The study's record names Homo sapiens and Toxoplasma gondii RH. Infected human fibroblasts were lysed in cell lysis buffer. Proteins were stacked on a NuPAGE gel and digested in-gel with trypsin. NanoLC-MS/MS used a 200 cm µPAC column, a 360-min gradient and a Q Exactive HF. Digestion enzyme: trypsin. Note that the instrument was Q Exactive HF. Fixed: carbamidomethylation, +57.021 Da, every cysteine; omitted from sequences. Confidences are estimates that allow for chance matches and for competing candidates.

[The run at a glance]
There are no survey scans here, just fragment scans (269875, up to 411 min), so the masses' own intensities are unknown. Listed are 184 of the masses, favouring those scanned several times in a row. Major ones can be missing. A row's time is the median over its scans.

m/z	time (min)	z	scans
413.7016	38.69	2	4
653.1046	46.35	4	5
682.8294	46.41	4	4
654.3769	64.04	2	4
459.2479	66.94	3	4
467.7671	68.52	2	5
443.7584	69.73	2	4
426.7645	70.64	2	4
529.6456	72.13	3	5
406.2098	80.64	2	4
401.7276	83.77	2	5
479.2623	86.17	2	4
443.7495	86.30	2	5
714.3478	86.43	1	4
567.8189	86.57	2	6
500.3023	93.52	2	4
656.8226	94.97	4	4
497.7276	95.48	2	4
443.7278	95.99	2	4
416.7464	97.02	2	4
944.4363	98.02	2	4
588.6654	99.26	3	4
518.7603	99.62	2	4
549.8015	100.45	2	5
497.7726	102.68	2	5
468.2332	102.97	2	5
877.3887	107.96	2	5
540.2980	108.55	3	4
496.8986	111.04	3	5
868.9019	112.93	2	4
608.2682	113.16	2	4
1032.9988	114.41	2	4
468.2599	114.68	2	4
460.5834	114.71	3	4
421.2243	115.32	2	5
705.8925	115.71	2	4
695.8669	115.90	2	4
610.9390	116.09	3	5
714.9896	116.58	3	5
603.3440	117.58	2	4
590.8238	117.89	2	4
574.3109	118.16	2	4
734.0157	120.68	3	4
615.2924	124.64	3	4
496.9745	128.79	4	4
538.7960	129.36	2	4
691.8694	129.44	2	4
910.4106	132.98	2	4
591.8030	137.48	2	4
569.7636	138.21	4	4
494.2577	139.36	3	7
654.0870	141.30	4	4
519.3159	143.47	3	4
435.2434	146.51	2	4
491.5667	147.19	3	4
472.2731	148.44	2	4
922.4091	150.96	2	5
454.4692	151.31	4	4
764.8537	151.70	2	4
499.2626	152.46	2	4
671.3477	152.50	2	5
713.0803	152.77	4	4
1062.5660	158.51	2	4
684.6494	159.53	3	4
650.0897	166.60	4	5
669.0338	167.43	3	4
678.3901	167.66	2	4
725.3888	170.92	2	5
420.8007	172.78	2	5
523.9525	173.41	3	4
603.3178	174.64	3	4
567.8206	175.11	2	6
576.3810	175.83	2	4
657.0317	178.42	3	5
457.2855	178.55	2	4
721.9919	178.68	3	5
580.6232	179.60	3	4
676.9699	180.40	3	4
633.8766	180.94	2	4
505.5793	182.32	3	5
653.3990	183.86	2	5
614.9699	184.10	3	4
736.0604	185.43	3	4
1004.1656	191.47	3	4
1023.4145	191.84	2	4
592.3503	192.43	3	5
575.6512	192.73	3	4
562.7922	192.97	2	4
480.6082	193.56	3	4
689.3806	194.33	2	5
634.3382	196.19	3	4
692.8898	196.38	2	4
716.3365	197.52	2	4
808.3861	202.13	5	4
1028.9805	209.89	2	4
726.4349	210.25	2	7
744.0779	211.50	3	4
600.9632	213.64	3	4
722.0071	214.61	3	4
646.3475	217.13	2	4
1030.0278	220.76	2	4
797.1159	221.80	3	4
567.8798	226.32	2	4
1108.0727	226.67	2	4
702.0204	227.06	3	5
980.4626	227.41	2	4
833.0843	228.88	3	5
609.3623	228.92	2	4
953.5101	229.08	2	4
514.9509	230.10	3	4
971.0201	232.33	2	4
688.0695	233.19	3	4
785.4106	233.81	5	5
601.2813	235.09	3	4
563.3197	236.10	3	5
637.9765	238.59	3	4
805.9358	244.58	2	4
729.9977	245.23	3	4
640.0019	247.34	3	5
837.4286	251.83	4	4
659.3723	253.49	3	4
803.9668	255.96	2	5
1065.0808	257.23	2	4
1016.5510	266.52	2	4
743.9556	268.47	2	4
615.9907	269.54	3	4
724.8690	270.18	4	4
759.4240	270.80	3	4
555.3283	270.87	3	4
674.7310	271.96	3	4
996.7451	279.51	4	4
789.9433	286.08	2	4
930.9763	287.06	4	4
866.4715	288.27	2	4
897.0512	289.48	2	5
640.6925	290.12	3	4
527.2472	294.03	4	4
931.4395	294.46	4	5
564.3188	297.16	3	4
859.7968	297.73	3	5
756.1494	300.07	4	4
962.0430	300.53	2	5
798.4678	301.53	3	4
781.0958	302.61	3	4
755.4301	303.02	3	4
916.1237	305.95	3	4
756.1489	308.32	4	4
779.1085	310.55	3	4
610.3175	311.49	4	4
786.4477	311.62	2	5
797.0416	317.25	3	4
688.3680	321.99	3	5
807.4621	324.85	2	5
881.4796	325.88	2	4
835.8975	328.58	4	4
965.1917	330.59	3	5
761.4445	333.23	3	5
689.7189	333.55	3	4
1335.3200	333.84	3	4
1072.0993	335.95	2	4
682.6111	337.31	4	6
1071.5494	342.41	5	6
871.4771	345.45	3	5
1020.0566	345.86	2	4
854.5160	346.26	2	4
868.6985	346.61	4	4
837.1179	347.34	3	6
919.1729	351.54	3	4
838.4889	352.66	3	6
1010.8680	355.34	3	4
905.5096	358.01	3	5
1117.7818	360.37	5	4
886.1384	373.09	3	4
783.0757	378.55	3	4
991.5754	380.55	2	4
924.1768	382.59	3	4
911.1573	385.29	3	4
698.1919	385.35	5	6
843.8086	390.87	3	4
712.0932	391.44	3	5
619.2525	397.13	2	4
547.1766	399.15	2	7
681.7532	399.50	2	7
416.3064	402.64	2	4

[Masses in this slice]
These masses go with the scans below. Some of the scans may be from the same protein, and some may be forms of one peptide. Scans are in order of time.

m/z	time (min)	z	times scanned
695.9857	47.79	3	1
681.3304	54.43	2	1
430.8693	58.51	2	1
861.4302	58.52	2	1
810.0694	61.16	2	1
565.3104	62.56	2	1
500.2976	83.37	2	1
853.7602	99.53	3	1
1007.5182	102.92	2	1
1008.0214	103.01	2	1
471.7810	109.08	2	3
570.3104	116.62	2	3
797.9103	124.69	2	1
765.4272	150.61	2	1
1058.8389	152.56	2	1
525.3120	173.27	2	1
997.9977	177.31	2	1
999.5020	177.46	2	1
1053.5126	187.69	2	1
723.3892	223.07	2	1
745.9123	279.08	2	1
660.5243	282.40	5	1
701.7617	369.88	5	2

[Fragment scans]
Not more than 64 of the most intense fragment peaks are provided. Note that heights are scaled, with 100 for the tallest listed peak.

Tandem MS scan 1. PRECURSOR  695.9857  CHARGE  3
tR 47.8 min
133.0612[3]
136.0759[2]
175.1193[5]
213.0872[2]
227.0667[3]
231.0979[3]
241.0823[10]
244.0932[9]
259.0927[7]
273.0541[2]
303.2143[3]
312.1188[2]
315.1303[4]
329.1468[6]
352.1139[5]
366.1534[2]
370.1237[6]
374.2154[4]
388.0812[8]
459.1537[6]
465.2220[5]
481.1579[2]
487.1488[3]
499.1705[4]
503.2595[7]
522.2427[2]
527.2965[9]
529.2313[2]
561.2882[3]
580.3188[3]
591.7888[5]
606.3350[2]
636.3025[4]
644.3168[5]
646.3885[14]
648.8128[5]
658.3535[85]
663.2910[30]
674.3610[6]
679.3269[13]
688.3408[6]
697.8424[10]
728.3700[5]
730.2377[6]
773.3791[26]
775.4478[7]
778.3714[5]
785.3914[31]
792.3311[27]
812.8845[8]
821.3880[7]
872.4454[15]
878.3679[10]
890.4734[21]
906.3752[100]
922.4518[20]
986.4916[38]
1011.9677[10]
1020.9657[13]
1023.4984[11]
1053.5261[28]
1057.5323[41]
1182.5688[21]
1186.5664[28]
Interpreted peaks: y1 (175.12); y2 (303.21); y5 (658.35); y6 (773.38); y7 (872.45); y8 (986.49); y9 (1057.53); y10 (1186.57); b2 (244.09); b3 (315.13); y11-H2O++ (648.81); y14-H2O++ (812.88); b2-NH3 (227.07); QAE internal (329.15)
Best candidate: DQAEQEAQEANVDPEEKR
How sure: 0.99
Alternatives: -

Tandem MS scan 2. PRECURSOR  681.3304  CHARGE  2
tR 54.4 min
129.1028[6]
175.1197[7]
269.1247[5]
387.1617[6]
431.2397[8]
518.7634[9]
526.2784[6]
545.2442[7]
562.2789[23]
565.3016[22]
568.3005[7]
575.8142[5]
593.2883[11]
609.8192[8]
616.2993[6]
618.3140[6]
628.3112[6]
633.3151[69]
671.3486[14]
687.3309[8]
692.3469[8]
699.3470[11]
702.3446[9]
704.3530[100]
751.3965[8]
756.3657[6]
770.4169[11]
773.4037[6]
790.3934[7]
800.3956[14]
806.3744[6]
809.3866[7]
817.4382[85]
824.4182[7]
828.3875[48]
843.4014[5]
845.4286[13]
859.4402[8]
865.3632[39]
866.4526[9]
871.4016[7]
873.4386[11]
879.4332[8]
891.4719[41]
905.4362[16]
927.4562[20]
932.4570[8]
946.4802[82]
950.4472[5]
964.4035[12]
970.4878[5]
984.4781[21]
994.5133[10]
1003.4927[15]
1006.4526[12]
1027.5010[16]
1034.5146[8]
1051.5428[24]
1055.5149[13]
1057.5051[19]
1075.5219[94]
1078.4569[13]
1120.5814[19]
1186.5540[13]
Interpreted peaks: y1 (175.12); y3 (431.24); y4 (562.28); y5 (633.32); y6 (704.35); y7 (817.44); y8 (946.48); y9 (1075.52); y6-NH3 (687.33); y9-H2O (1057.51); y10-NH3 (1186.55); y10-H2O++ (593.29); b3-H2O (269.12)
Best candidate: GTQEELAAMQQR
How sure: 0.99
Alternatives: -

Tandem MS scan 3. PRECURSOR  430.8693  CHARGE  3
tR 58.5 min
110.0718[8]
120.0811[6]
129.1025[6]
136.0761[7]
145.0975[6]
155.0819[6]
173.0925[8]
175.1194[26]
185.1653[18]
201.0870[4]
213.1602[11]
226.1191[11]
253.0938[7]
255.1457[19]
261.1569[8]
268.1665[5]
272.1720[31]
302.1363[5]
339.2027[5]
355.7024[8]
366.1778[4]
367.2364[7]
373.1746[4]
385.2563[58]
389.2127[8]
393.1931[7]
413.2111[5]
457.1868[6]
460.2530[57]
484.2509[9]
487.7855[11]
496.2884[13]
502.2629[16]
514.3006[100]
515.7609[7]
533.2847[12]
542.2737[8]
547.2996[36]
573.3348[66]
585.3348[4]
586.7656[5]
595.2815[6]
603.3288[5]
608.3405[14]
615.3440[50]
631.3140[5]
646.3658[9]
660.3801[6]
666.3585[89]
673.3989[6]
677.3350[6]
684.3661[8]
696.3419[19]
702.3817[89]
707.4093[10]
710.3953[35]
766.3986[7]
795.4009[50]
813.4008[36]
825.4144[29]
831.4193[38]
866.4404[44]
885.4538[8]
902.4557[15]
Interpreted peaks: y1 (175.12); y3 (389.21); y4 (460.25); y5 (573.33); y6 (710.40); y6++ (355.70); y7 (825.41); y7++ (413.21); y10++ (595.28); y10-NH3++ (586.77); DHL internal (366.18); GFDH internal (457.19); immonium H (110.07); immonium F (120.08)
Best candidate: TCGFDHLAVDR
How sure: 0.99
Alternatives: -
Likely also present: VLATAESTELPR (3+), giving b2 (213.16); y2 (272.17); y3 (385.26); y4 (514.30); y5 (615.34); y6 (702.38); y7 (831.42); y8 (902.46)

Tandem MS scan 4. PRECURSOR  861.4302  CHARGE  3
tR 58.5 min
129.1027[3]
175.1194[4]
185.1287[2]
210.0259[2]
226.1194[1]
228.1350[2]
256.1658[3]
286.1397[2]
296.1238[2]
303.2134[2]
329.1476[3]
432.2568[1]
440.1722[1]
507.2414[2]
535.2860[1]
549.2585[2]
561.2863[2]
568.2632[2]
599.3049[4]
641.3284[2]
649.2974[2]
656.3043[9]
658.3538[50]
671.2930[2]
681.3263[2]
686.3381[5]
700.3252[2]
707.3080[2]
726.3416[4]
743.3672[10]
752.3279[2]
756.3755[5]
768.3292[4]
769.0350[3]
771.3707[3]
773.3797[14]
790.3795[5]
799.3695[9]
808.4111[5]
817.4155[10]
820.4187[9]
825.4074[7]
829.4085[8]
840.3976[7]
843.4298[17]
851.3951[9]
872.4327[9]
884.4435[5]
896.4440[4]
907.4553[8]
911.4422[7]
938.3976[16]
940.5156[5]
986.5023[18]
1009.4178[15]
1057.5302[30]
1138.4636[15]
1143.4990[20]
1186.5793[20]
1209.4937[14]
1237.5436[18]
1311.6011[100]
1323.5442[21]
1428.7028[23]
Compared with scan 1, this peptide measures about 496.33 Da heavier. Recurring here: that scan's y1, y2, y5, y6, y9 and y10.
Interpreted peaks: y1 (175.12); y2 (303.21); y3 (432.26); y5 (658.35); y6 (773.38); y9 (1057.53); y10 (1186.58); b2 (185.13); b3 (256.17); b9 (940.52); b11++ (599.30); y5-NH3 (641.33); b15-NH3++ (790.38); b17-H2O++ (896.44); QAE internal (329.15)
Best candidate: LAALKDQAEQEAQEANVDPEEKR
How sure: 0.99
Alternatives: -
Likely also present: GVEINAEAGNMEATCR (2+), giving b3 (286.14); y9 (1009.42); y10 (1138.46); y11 (1209.49); y12 (1323.54)

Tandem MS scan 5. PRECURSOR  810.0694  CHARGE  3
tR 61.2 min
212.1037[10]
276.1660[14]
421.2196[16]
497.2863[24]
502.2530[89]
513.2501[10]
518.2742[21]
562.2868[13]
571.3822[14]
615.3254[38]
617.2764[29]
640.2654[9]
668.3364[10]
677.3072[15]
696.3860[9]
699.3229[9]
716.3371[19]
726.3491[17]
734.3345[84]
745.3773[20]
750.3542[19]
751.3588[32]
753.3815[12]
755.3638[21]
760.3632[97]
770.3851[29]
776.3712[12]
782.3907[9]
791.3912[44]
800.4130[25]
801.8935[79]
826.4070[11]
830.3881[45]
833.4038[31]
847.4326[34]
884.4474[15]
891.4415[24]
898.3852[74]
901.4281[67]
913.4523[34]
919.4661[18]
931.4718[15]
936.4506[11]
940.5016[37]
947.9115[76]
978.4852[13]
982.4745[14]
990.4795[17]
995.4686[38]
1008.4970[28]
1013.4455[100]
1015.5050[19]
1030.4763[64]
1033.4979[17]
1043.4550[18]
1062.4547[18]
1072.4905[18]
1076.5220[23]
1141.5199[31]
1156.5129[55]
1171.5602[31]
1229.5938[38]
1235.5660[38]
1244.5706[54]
Interpreted peaks: y4 (502.25); y5 (617.28); y6 (716.34); y7 (830.39); y8 (901.43); y9 (1030.48); b9 (940.50); y6-NH3 (699.32); y9-NH3 (1013.45); y10-NH3 (1141.52)
Best candidate: LAALKDQAEQEAQEANVDPEEK isolated at M+2
How sure: 0.90
Alternatives: -

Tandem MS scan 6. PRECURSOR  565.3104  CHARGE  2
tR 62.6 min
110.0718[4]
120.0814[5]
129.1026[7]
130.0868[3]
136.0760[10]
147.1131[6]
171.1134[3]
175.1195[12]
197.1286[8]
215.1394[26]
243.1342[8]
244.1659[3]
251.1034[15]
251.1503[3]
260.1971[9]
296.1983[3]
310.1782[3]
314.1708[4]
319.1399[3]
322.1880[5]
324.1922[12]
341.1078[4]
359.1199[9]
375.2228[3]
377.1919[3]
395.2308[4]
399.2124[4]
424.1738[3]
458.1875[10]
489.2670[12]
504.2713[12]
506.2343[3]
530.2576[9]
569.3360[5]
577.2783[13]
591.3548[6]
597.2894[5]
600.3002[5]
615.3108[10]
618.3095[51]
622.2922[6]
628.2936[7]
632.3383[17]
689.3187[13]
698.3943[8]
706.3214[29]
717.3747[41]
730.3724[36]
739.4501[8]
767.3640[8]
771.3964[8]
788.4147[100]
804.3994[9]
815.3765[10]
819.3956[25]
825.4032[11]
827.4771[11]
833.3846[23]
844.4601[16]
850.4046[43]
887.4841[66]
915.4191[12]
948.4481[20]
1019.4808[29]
Interpreted peaks: y1 (147.11); y2 (260.20); y3 (375.22); y4 (489.27); y5 (618.31); y6 (717.37); y7 (788.41); y8 (887.48); b2 (243.13); y1-H2O (129.10); y1-NH3 (130.09); y5-H2O (600.30); b3-H2O (324.19); b4-H2O (395.23); a2 (215.14); VA internal (171.11); END-H2O internal (341.11); END internal (359.12); VEND internal (458.19)
Best candidate: EIVAVENDIK
How sure: 0.99
Alternatives: -

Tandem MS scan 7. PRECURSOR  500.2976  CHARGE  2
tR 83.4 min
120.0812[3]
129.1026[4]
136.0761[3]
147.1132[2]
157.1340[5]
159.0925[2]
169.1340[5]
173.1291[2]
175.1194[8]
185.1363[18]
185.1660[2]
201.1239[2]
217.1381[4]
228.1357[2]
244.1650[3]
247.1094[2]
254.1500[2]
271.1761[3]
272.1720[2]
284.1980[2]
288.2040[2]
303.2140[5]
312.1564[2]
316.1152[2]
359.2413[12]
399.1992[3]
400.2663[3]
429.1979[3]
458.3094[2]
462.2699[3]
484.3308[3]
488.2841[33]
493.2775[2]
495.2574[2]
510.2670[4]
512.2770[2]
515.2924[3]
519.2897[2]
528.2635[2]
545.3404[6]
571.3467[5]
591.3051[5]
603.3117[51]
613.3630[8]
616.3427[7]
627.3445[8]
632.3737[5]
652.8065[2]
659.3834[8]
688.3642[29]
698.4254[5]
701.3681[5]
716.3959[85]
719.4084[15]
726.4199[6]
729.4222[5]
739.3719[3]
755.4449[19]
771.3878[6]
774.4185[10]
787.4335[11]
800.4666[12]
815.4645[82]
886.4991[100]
Interpreted peaks: y1 (175.12); y2 (288.20); y3 (359.24); y4 (488.28); y5 (603.31); y6 (716.40); y7 (815.46); y8 (886.50); b3 (284.20); y2-NH3 (271.18); a2 (157.13); DEA internal (316.12); IDEA internal (429.20)
Best candidate: IAVIDEAIR
How sure: 0.99
Alternatives: -

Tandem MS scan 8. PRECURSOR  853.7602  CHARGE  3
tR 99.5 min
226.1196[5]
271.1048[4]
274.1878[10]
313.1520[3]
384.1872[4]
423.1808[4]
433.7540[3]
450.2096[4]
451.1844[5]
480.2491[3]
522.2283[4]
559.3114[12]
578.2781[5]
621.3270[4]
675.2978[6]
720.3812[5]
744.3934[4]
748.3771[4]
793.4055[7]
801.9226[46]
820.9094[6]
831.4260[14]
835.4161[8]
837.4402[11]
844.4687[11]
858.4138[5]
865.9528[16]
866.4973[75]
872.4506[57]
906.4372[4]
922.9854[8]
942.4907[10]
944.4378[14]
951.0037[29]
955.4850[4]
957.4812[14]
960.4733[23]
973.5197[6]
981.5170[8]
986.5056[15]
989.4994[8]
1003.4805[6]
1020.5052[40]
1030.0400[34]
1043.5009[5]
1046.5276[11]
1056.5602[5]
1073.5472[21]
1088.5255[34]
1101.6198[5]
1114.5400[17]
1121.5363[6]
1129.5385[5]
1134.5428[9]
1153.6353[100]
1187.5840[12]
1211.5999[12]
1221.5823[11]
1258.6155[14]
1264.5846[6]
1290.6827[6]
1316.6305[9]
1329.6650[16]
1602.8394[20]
Interpreted peaks: y5 (559.31); y8 (866.50); y8++ (433.75); y9 (981.52); y11 (1211.60); b6 (675.30); b9 (944.44); b10 (1043.50); b11 (1114.54); y16-NH3++ (835.42)
Best candidate: DDTSKQPTAVAYATEDPPLPSEVK
How sure: 0.90
Alternatives: -

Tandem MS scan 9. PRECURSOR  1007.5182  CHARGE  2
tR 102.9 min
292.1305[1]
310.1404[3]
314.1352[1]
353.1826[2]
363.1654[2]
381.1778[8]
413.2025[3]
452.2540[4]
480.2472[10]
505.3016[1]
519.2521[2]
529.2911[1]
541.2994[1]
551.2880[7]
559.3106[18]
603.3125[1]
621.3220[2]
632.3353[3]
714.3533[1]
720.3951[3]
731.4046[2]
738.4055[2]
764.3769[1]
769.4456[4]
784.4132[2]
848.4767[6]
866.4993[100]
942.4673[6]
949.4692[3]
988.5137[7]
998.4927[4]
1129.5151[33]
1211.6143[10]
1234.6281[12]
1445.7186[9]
Interpreted peaks: y5 (559.31); y7 (769.45); y8 (866.50); y11 (1211.61); y13 (1445.72); y5-H2O (541.30); b3-NH3 (310.14); b4-NH3 (381.18); b5-NH3 (480.25); b6-NH3 (551.29); b7-NH3 (714.35); b11-H2O (1129.52); precursor-NH3++ (998.49); PSE internal (314.14); PSEV internal (413.20); PTAVAY internal (603.31); PPLPSE internal (621.32)
Best candidate: QPTAVAYATEDPPLPSEVK isolated at M+1
How sure: 0.90
Alternatives: -

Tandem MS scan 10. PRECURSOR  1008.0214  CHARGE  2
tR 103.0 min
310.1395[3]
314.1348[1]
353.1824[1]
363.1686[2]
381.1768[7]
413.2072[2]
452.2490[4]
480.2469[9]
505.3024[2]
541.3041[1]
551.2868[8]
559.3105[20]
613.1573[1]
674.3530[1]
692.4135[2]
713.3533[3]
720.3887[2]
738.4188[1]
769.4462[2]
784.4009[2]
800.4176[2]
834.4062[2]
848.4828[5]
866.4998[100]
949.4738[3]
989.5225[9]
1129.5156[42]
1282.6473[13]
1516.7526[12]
Interpreted peaks: y5 (559.31); y7 (769.45); y8 (866.50); y12 (1282.65); y14 (1516.75); y5-H2O (541.30); y8-H2O (848.48); b3-NH3 (310.14); b4-NH3 (381.18); b5-NH3 (480.25); b6-NH3 (551.29); b8-H2O (784.40); b11-H2O (1129.52); PSE internal (314.13)
Best candidate: QPTAVAYATEDPPLPSEVK isolated at M+2
How sure: 0.90
Alternatives: -

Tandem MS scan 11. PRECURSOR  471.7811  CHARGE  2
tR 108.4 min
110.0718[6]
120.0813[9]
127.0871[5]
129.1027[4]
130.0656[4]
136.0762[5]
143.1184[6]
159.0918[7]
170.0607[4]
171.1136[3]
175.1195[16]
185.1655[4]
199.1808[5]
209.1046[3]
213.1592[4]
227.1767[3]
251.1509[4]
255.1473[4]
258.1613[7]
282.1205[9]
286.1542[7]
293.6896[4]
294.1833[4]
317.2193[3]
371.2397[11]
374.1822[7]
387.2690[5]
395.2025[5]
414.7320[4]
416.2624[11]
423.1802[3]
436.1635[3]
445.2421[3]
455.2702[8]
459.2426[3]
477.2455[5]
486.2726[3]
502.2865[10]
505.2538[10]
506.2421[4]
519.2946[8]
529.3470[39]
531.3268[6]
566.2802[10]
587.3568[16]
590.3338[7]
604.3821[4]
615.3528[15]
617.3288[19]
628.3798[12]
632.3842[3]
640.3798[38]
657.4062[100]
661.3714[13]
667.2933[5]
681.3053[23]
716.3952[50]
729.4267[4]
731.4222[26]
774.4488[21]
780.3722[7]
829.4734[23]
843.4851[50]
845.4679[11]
Interpreted peaks: y1 (175.12); y3 (416.26); y4 (529.35); y5 (657.41); y6 (843.49); b2 (286.15); b5 (640.38); a2 (258.16); immonium W (159.09)
Best candidate: VWQLLQR
How sure: 0.99
Alternatives: -

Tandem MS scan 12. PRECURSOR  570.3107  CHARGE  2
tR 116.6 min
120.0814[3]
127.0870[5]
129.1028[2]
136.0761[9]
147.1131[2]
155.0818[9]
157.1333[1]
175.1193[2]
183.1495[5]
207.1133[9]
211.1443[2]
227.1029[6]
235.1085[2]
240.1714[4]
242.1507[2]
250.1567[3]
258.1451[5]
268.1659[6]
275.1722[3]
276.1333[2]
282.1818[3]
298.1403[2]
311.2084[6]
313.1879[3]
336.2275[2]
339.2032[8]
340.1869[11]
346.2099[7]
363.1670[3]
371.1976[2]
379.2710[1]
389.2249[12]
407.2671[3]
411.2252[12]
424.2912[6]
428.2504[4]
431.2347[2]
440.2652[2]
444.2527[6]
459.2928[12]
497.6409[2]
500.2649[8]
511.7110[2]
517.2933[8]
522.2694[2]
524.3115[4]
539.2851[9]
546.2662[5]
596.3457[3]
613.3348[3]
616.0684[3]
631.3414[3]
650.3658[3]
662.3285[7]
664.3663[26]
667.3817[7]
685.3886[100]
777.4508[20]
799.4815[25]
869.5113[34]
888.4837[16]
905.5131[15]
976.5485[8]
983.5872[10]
Interpreted peaks: y1 (147.11); y4 (517.29); y5 (664.37); y6 (777.45); y6++ (389.22); y7 (905.51); y8 (976.55); b2 (235.11); b3 (363.17); y1-H2O (129.10); y2-H2O (258.15); y7-NH3 (888.48); y7-H2O++ (444.25); a2 (207.11); AQL internal (313.19); immonium F (120.08); immonium Y (136.08)
Best candidate: YAQLFQLEK
How sure: 0.99
Alternatives: -
Likely also present: GPIALPELAQK (2+), giving b2 (155.08); b3 (268.17); y2 (275.17); b4 (339.20); y3 (346.21); y4 (459.29); y6 (685.39); y8 (869.51)

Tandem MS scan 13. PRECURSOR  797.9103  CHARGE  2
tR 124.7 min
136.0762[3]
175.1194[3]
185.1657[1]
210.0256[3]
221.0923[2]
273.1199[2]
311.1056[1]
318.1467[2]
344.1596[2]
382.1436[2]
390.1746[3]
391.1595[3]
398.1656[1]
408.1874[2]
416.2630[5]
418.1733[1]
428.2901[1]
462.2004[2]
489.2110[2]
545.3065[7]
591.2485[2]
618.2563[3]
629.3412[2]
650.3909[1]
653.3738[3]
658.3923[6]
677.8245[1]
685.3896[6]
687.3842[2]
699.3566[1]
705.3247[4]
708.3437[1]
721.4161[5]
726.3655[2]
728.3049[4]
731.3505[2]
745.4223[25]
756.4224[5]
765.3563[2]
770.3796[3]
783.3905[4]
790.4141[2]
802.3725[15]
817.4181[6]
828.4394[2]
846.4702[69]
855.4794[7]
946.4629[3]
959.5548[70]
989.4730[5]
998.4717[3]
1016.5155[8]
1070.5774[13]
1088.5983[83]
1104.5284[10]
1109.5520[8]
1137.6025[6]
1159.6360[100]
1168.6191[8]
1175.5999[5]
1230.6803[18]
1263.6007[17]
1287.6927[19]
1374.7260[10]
Interpreted peaks: y1 (175.12); y4 (416.26); y5 (545.31); y6 (658.39); y7 (745.42); y8 (846.47); y9 (959.55); y10 (1088.60); y11 (1159.64); y12 (1230.68); y13 (1287.69); y14 (1374.73); b2 (221.09); y10-H2O (1070.58); b5-H2O (418.17); b6-H2O (489.21); b7-H2O (618.26); GSGA internal (273.12); immonium Y (136.08)
Best candidate: YGSGAAELTSIEAVAR
How sure: 0.99
Alternatives: -

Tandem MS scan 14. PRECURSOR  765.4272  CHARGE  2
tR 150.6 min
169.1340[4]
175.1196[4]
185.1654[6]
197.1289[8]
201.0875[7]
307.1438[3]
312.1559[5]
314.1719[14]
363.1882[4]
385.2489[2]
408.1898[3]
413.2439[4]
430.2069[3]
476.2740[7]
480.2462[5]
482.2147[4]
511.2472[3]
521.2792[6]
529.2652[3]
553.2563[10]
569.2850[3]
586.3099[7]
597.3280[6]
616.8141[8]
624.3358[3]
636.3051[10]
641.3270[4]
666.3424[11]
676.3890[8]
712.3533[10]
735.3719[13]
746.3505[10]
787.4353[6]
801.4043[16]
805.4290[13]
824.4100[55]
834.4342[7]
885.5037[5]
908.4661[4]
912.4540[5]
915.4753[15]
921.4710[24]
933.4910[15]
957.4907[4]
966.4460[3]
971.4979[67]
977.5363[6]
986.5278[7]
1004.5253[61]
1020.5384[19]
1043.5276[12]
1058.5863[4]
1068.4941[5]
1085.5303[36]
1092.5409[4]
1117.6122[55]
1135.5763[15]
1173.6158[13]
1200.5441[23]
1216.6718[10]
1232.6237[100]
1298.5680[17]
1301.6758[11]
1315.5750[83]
Interpreted peaks: y3 (363.19); y4 (476.27); y6 (676.39); y7 (805.43); y8 (933.49); y9 (1004.53); y10 (1117.61); y11 (1216.67); b2 (201.09); b3 (314.17); b4 (413.24); y8-H2O (915.48)
Best candidate: AELVLAQESLLSEK
How sure: 0.99
Alternatives: -
Likely also present: VPVPDVSVVDLTCK (2+), giving b2 (197.13); y2 (307.14); y3 (408.19); y4 (521.28); y5 (636.31); y6 (735.37); y8 (921.47); y9 (1020.54); y10 (1135.58); y11 (1232.62)

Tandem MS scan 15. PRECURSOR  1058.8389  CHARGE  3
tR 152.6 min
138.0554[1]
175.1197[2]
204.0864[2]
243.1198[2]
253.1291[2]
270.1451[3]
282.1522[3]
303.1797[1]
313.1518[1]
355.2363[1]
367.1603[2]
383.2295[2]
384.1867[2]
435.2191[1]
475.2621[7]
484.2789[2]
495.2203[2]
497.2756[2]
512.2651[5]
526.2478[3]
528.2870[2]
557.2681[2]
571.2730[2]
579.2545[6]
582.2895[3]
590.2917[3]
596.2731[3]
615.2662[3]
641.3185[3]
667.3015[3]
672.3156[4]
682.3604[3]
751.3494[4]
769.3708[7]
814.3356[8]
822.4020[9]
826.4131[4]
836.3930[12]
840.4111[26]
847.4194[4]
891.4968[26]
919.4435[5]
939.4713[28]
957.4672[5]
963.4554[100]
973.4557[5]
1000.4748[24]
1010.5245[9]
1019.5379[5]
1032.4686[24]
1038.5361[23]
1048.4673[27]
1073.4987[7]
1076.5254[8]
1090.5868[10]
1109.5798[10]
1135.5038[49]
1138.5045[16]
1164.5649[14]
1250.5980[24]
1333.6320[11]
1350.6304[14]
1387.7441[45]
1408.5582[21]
Interpreted peaks: y1 (175.12); y3 (303.18); y5 (475.26); y6 (590.29); y9 (963.46); y10 (1076.53); y11++ (582.29); y12 (1250.60); y20++ (1032.47); b3 (270.15); b4 (383.23); b5 (512.27); b6 (641.32); b7 (769.37); b8 (840.41); b9 (939.47); b10 (1038.54); b11 (1109.58); y13-CH4SO (1333.63); y20-CH4SO++ (1000.47); b7-H2O (751.35); b8-H2O (822.40); a4 (355.24); a5 (484.28); PPGD internal (367.16); PPGDQ internal (495.22)
Best candidate: PATLEEQAVVAPPGDQTAM(ox)SSLPFEDTAAGR isolated at M+2
How sure: 0.75
Alternatives: PATLEEQAVVAPP(ox)GDQTAMSSLPFEDTAAGR isolated at M+2 - 0.05; something unlisted - 0.20

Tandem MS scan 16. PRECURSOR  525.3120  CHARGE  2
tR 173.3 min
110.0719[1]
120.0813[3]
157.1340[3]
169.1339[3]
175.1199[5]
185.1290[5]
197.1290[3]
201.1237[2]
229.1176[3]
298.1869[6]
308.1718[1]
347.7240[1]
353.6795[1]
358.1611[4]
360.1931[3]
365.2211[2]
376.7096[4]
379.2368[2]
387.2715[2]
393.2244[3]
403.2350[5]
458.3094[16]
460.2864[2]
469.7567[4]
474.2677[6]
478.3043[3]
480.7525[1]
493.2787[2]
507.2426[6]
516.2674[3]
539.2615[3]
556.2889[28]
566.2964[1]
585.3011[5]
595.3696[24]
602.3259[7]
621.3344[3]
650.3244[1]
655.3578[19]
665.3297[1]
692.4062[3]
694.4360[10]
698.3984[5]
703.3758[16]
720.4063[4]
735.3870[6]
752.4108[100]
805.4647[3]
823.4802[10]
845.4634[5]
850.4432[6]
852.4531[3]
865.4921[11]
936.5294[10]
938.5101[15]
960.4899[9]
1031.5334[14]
Interpreted peaks: y1 (175.12); y3 (393.22); y4 (556.29); y5 (655.36); y6 (752.41); y6++ (376.71); y7 (865.49); y8 (936.53); b2 (185.13); y4-NH3 (539.26); y6-NH3 (735.39); a2 (157.13); PVY internal (360.19); immonium F (120.08)
Best candidate: LALPVYFAR
How sure: 0.99
Alternatives: -
Likely also present: VPPAINQFTQALDR (3+), giving b2 (197.13); b4 (365.22); y4 (474.27); b5 (478.30); y5 (602.33); y6 (703.38); b7 (720.41); y7 (850.44)

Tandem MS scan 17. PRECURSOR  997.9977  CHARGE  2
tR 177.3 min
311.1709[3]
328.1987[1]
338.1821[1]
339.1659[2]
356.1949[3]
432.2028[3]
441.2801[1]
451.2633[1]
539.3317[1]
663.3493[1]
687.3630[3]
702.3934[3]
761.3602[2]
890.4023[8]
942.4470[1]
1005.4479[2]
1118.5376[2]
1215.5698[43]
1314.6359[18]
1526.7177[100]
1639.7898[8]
Interpreted peaks: y3 (432.20); y6 (761.36); y7 (890.40); y10 (1215.57); y11 (1314.64); y13 (1526.72); y14 (1639.79); b4 (356.19); b4-H2O (338.18); b4-NH3 (339.17); b5-H2O (451.26); b7-H2O (663.35); a4 (328.20)
Best candidate: QGGLLPDVPLDETVEPCR
How sure: 0.90
Alternatives: -

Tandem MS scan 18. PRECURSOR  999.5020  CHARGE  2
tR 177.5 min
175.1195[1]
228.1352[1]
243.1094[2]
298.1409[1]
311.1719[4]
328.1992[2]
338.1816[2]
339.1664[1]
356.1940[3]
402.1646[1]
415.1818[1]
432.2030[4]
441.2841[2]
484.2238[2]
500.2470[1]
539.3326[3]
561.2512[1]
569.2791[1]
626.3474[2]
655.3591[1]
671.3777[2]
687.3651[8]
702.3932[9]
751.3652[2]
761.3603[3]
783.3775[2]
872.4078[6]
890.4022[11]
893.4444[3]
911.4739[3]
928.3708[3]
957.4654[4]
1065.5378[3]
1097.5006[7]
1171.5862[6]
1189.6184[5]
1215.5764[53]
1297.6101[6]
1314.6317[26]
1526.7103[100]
Interpreted peaks: y1 (175.12); y3 (432.20); y4 (561.25); y6 (761.36); y7 (890.40); y10 (1215.58); y11 (1314.63); y13 (1526.71); b3 (243.11); b4 (356.19); y3-NH3 (415.18); y7-H2O (872.41); y11-NH3 (1297.61); b4-H2O (338.18); b4-NH3 (339.17); a4 (328.20); GGL internal (228.14)
Best candidate: QGGLLPDVPLDETVEPCR isolated at M+3
How sure: 0.99
Alternatives: -

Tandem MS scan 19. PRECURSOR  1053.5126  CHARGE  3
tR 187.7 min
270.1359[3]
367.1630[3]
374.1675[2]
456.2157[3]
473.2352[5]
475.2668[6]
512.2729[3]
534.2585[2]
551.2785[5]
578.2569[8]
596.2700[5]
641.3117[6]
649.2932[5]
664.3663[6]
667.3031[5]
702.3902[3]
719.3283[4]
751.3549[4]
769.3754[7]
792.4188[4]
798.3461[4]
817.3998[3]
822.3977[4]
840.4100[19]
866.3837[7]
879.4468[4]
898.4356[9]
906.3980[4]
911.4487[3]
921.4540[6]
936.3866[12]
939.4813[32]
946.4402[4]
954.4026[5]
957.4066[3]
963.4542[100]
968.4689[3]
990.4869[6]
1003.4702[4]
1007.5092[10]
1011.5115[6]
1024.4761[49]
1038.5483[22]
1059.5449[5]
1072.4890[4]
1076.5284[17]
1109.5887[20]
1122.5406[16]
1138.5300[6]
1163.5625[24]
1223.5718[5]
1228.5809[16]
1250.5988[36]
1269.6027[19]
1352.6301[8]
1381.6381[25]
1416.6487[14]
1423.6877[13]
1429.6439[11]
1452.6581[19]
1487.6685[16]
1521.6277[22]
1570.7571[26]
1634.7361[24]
Interpreted peaks: y5 (475.27); y7 (719.33); y8 (866.38); y9 (963.45); y10 (1076.53); y11 (1163.56); y12 (1250.60); y13 (1381.64); y14 (1452.66); y20++ (1024.48); b5 (512.27); b6 (641.31); b7 (769.38); b8 (840.41); b9 (939.48); b10 (1038.55); b11 (1109.59); y9-NH3 (946.44); b7-H2O (751.35); b8-H2O (822.40); b9-H2O (921.45); PPGD internal (367.16); PPGDQT internal (596.27)
Best candidate: PATLEEQAVVAPPGDQTAMSSLPFEDTAAGR isolated at M+2
How sure: 0.99
Alternatives: -

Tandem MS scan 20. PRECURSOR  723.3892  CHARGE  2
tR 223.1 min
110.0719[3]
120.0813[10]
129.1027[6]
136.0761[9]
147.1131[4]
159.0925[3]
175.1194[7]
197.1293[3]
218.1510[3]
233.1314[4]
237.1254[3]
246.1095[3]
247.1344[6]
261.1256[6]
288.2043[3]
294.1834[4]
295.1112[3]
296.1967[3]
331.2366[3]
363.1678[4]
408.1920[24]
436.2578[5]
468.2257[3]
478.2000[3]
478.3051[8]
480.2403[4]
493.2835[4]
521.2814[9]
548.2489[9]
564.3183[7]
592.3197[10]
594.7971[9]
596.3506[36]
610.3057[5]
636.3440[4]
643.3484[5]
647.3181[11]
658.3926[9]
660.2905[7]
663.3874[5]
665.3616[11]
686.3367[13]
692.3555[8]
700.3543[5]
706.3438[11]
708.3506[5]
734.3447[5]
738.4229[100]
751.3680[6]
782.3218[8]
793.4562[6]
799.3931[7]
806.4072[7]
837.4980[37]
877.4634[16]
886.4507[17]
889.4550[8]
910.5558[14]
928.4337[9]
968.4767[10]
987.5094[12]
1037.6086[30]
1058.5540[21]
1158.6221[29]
Interpreted peaks: y1 (147.11); y2 (218.15); y3 (331.24); y4 (478.31); y6 (738.42); y7 (837.50); y9 (1037.61); b3 (246.11); b9 (968.48); y1-H2O (129.10); b5-H2O (478.20); PYF internal (408.19); PYFL internal (521.28); PYFLA internal (592.32); immonium F (120.08); immonium Y (136.08)
Best candidate: SGTYSLVPYFLAK
How sure: 0.99
Alternatives: -

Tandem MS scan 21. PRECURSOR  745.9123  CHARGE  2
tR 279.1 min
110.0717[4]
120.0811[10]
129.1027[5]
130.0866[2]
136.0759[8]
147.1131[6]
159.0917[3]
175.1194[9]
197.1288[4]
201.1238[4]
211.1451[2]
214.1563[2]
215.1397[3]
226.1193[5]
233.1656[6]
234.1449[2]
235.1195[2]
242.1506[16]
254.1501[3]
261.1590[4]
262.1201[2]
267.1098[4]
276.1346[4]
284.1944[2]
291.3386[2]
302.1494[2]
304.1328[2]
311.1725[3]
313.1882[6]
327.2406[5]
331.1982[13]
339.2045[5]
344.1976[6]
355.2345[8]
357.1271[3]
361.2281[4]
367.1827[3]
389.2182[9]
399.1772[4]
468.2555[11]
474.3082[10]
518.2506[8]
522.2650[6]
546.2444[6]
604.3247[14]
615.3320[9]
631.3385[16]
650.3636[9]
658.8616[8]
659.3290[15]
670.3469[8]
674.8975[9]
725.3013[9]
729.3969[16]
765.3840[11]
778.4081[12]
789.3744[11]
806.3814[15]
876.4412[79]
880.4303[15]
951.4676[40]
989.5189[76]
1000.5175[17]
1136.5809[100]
Interpreted peaks: y1 (147.11); y2 (234.14); y3 (331.20); y4 (468.26); y5 (615.33); y7 (876.44); y8 (989.52); y9 (1136.58); b3 (242.15); b4 (355.23); y1-H2O (129.10); y1-NH3 (130.09); y3-H2O (313.19); a3 (214.16); a4 (327.24); LF-CO internal (233.17); HP internal (235.12); LF internal (261.16); FN internal (262.12); NFH internal (399.18); FNFH internal (546.24); immonium H (110.07); immonium F (120.08)
Best candidate: AGLLFIFNFHPSK
How sure: 0.99
Alternatives: -

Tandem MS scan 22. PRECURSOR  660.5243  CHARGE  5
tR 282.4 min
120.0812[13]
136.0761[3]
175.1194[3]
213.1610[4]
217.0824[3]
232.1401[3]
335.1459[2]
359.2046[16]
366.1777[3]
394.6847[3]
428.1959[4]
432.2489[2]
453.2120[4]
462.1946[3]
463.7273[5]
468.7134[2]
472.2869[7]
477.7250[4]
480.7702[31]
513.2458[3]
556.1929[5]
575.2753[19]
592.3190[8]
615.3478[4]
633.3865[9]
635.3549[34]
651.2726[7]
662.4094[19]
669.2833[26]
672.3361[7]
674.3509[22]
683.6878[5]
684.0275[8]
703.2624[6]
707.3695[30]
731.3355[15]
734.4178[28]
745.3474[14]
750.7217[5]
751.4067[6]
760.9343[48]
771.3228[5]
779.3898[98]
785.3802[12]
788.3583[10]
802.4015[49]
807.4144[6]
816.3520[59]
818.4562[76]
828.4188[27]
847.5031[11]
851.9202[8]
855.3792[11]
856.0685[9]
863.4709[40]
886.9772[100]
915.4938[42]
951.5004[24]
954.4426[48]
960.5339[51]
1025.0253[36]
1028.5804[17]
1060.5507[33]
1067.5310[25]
Interpreted peaks: y1 (175.12); y3 (359.20); y4 (472.29); y5 (635.35); y6 (734.42); y7 (847.50); y13++ (760.93); y14++ (818.46); y15++ (886.98); y16++ (951.50); y17++ (1025.03); y17+++ (683.69); y18++ (1060.55); y18+++ (707.37); y20+++ (779.39); y21+++ (828.42); b3 (366.18); b4 (453.21); b6 (669.28); b6++ (335.15); b7 (816.35); b6-H2O (651.27); a7 (788.36); LV internal (213.16); TD internal (217.08); immonium F (120.08); immonium Y (136.08); y17+++ M+1 (684.03)
Best candidate: LDHSTDFFSEAFEHN(deam)GRPYSLLVYIPSR
How sure: 0.98
Alternatives: -

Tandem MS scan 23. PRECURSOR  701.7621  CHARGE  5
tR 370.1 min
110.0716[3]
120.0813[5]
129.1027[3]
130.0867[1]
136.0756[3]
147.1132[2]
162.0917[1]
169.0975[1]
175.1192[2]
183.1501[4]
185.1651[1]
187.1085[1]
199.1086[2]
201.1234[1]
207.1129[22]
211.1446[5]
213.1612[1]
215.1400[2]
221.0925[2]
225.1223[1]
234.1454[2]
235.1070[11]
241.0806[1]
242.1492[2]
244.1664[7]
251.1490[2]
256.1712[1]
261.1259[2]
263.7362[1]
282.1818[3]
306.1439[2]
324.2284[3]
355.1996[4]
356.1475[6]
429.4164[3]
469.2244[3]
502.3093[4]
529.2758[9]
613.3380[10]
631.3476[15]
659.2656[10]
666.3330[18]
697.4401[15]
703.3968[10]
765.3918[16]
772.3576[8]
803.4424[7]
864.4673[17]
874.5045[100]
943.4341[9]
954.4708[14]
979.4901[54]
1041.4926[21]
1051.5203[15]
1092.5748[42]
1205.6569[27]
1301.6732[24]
Interpreted peaks: y1 (147.11); y2 (234.15); y5 (529.28); y6 (666.33); y7 (765.39); y8 (864.47); y9 (979.49); y10 (1092.57); y11 (1205.66); b2 (221.09); y1-H2O (129.10); y1-NH3 (130.09); b6-H2O (659.27); b7-H2O (772.36); PEE internal (356.15); immonium H (110.07); immonium Y (136.08)
Best candidate: YGTPEELQELVDTAHSM(ox)GIIVLLDVVHSHASK
How sure: 0.90
Alternatives: -

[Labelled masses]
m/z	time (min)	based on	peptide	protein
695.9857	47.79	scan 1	DQAEQEAQEANVDPEEKR	Inner membrane complex protein IMC2A (B9Q8E3)
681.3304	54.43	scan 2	GTQEELAAMQQR	Inner membrane complex protein IMC2A (B9Q8E3)
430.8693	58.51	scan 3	TCGFDHLAVDR	Putative transmembrane protein (A0A0F7UNE5)
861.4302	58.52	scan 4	LAALKDQAEQEAQEANVDPEEKR	Inner membrane complex protein IMC2A (B9Q8E3)
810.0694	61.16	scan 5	LAALKDQAEQEAQEANVDPEEK isolated at M+2	Inner membrane complex protein IMC2A (B9Q8E3)
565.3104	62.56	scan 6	EIVAVENDIK	Inner membrane complex protein IMC2A (B9Q8E3)
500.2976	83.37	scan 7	IAVIDEAIR	Inner membrane complex protein IMC2A (B9Q8E3)
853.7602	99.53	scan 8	DDTSKQPTAVAYATEDPPLPSEVK	Putative transmembrane protein (A0A0F7UNE5)
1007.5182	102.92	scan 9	QPTAVAYATEDPPLPSEVK isolated at M+1	Putative transmembrane protein (A0A0F7UNE5)
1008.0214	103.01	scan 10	QPTAVAYATEDPPLPSEVK isolated at M+2	Putative transmembrane protein (A0A0F7UNE5)
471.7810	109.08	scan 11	VWQLLQR	Inner membrane complex protein IMC2A (B9Q8E3)
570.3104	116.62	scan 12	YAQLFQLEK	Inner membrane complex protein IMC2A (B9Q8E3)
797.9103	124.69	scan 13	YGSGAAELTSIEAVAR	Putative transmembrane protein (A0A0F7UNE5)
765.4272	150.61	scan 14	AELVLAQESLLSEK	Inner membrane complex protein IMC2A (B9Q8E3)
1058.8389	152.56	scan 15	PATLEEQAVVAPPGDQTAM(ox)SSLPFEDTAAGR isolated at M+2 (site uncertain)	Putative transmembrane protein (A0A0F7UNE5)
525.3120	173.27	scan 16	LALPVYFAR	ATP-binding cassette G family transporter ABCG84 (V4Z094)
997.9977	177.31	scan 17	QGGLLPDVPLDETVEPCR	Putative transmembrane protein (A0A0F7UNE5)
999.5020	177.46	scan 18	QGGLLPDVPLDETVEPCR isolated at M+3	Putative transmembrane protein (A0A0F7UNE5)
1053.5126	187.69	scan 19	PATLEEQAVVAPPGDQTAMSSLPFEDTAAGR isolated at M+2	Putative transmembrane protein (A0A0F7UNE5)
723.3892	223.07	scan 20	SGTYSLVPYFLAK	ATP-binding cassette G family transporter ABCG84 (V4Z094)
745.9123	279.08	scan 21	AGLLFIFNFHPSK	GBE1
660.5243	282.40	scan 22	LDHSTDFFSEAFEHN(deam)GRPYSLLVYIPSR	GBE1
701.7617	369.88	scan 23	YGTPEELQELVDTAHSM(ox)GIIVLLDVVHSHASK	GBE1

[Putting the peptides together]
- Scans 1, 2, 4, 5, 6, 7, 11, 12 and 14: 9 peptides of Inner membrane complex protein IMC2A (BN1205_068950, B9Q8E3, Toxoplasma gondii). These scans cover residues 911-919, 964-973, 1061-1072, 1085-1091, 1169-1182, 1278-1286 and 1320-1342 of its 1596 residues.
- Scans 3, 8, 9, 10, 13, 15, 17, 18 and 19: 6 peptides of Putative transmembrane protein (BN1205_014450, A0A0F7UNE5, Toxoplasma gondii). These scans cover residues 2-32, 43-66, 210-243 and 291-301 of its 411 residues.
- Scans 16 and 20: 2 peptides of ATP-binding cassette G family transporter ABCG84 (BN1205_083210, V4Z094, Toxoplasma gondii). These scans cover residues 370-378 and 578-590 of its 766 residues.
- Scans 21, 22 and 23: 3 peptides of 1,4-alpha-glucan-branching enzyme (GBE1, Q04446, Homo sapiens). These scans cover residues 263-294, 619-631 and 663-690 of its 702 residues.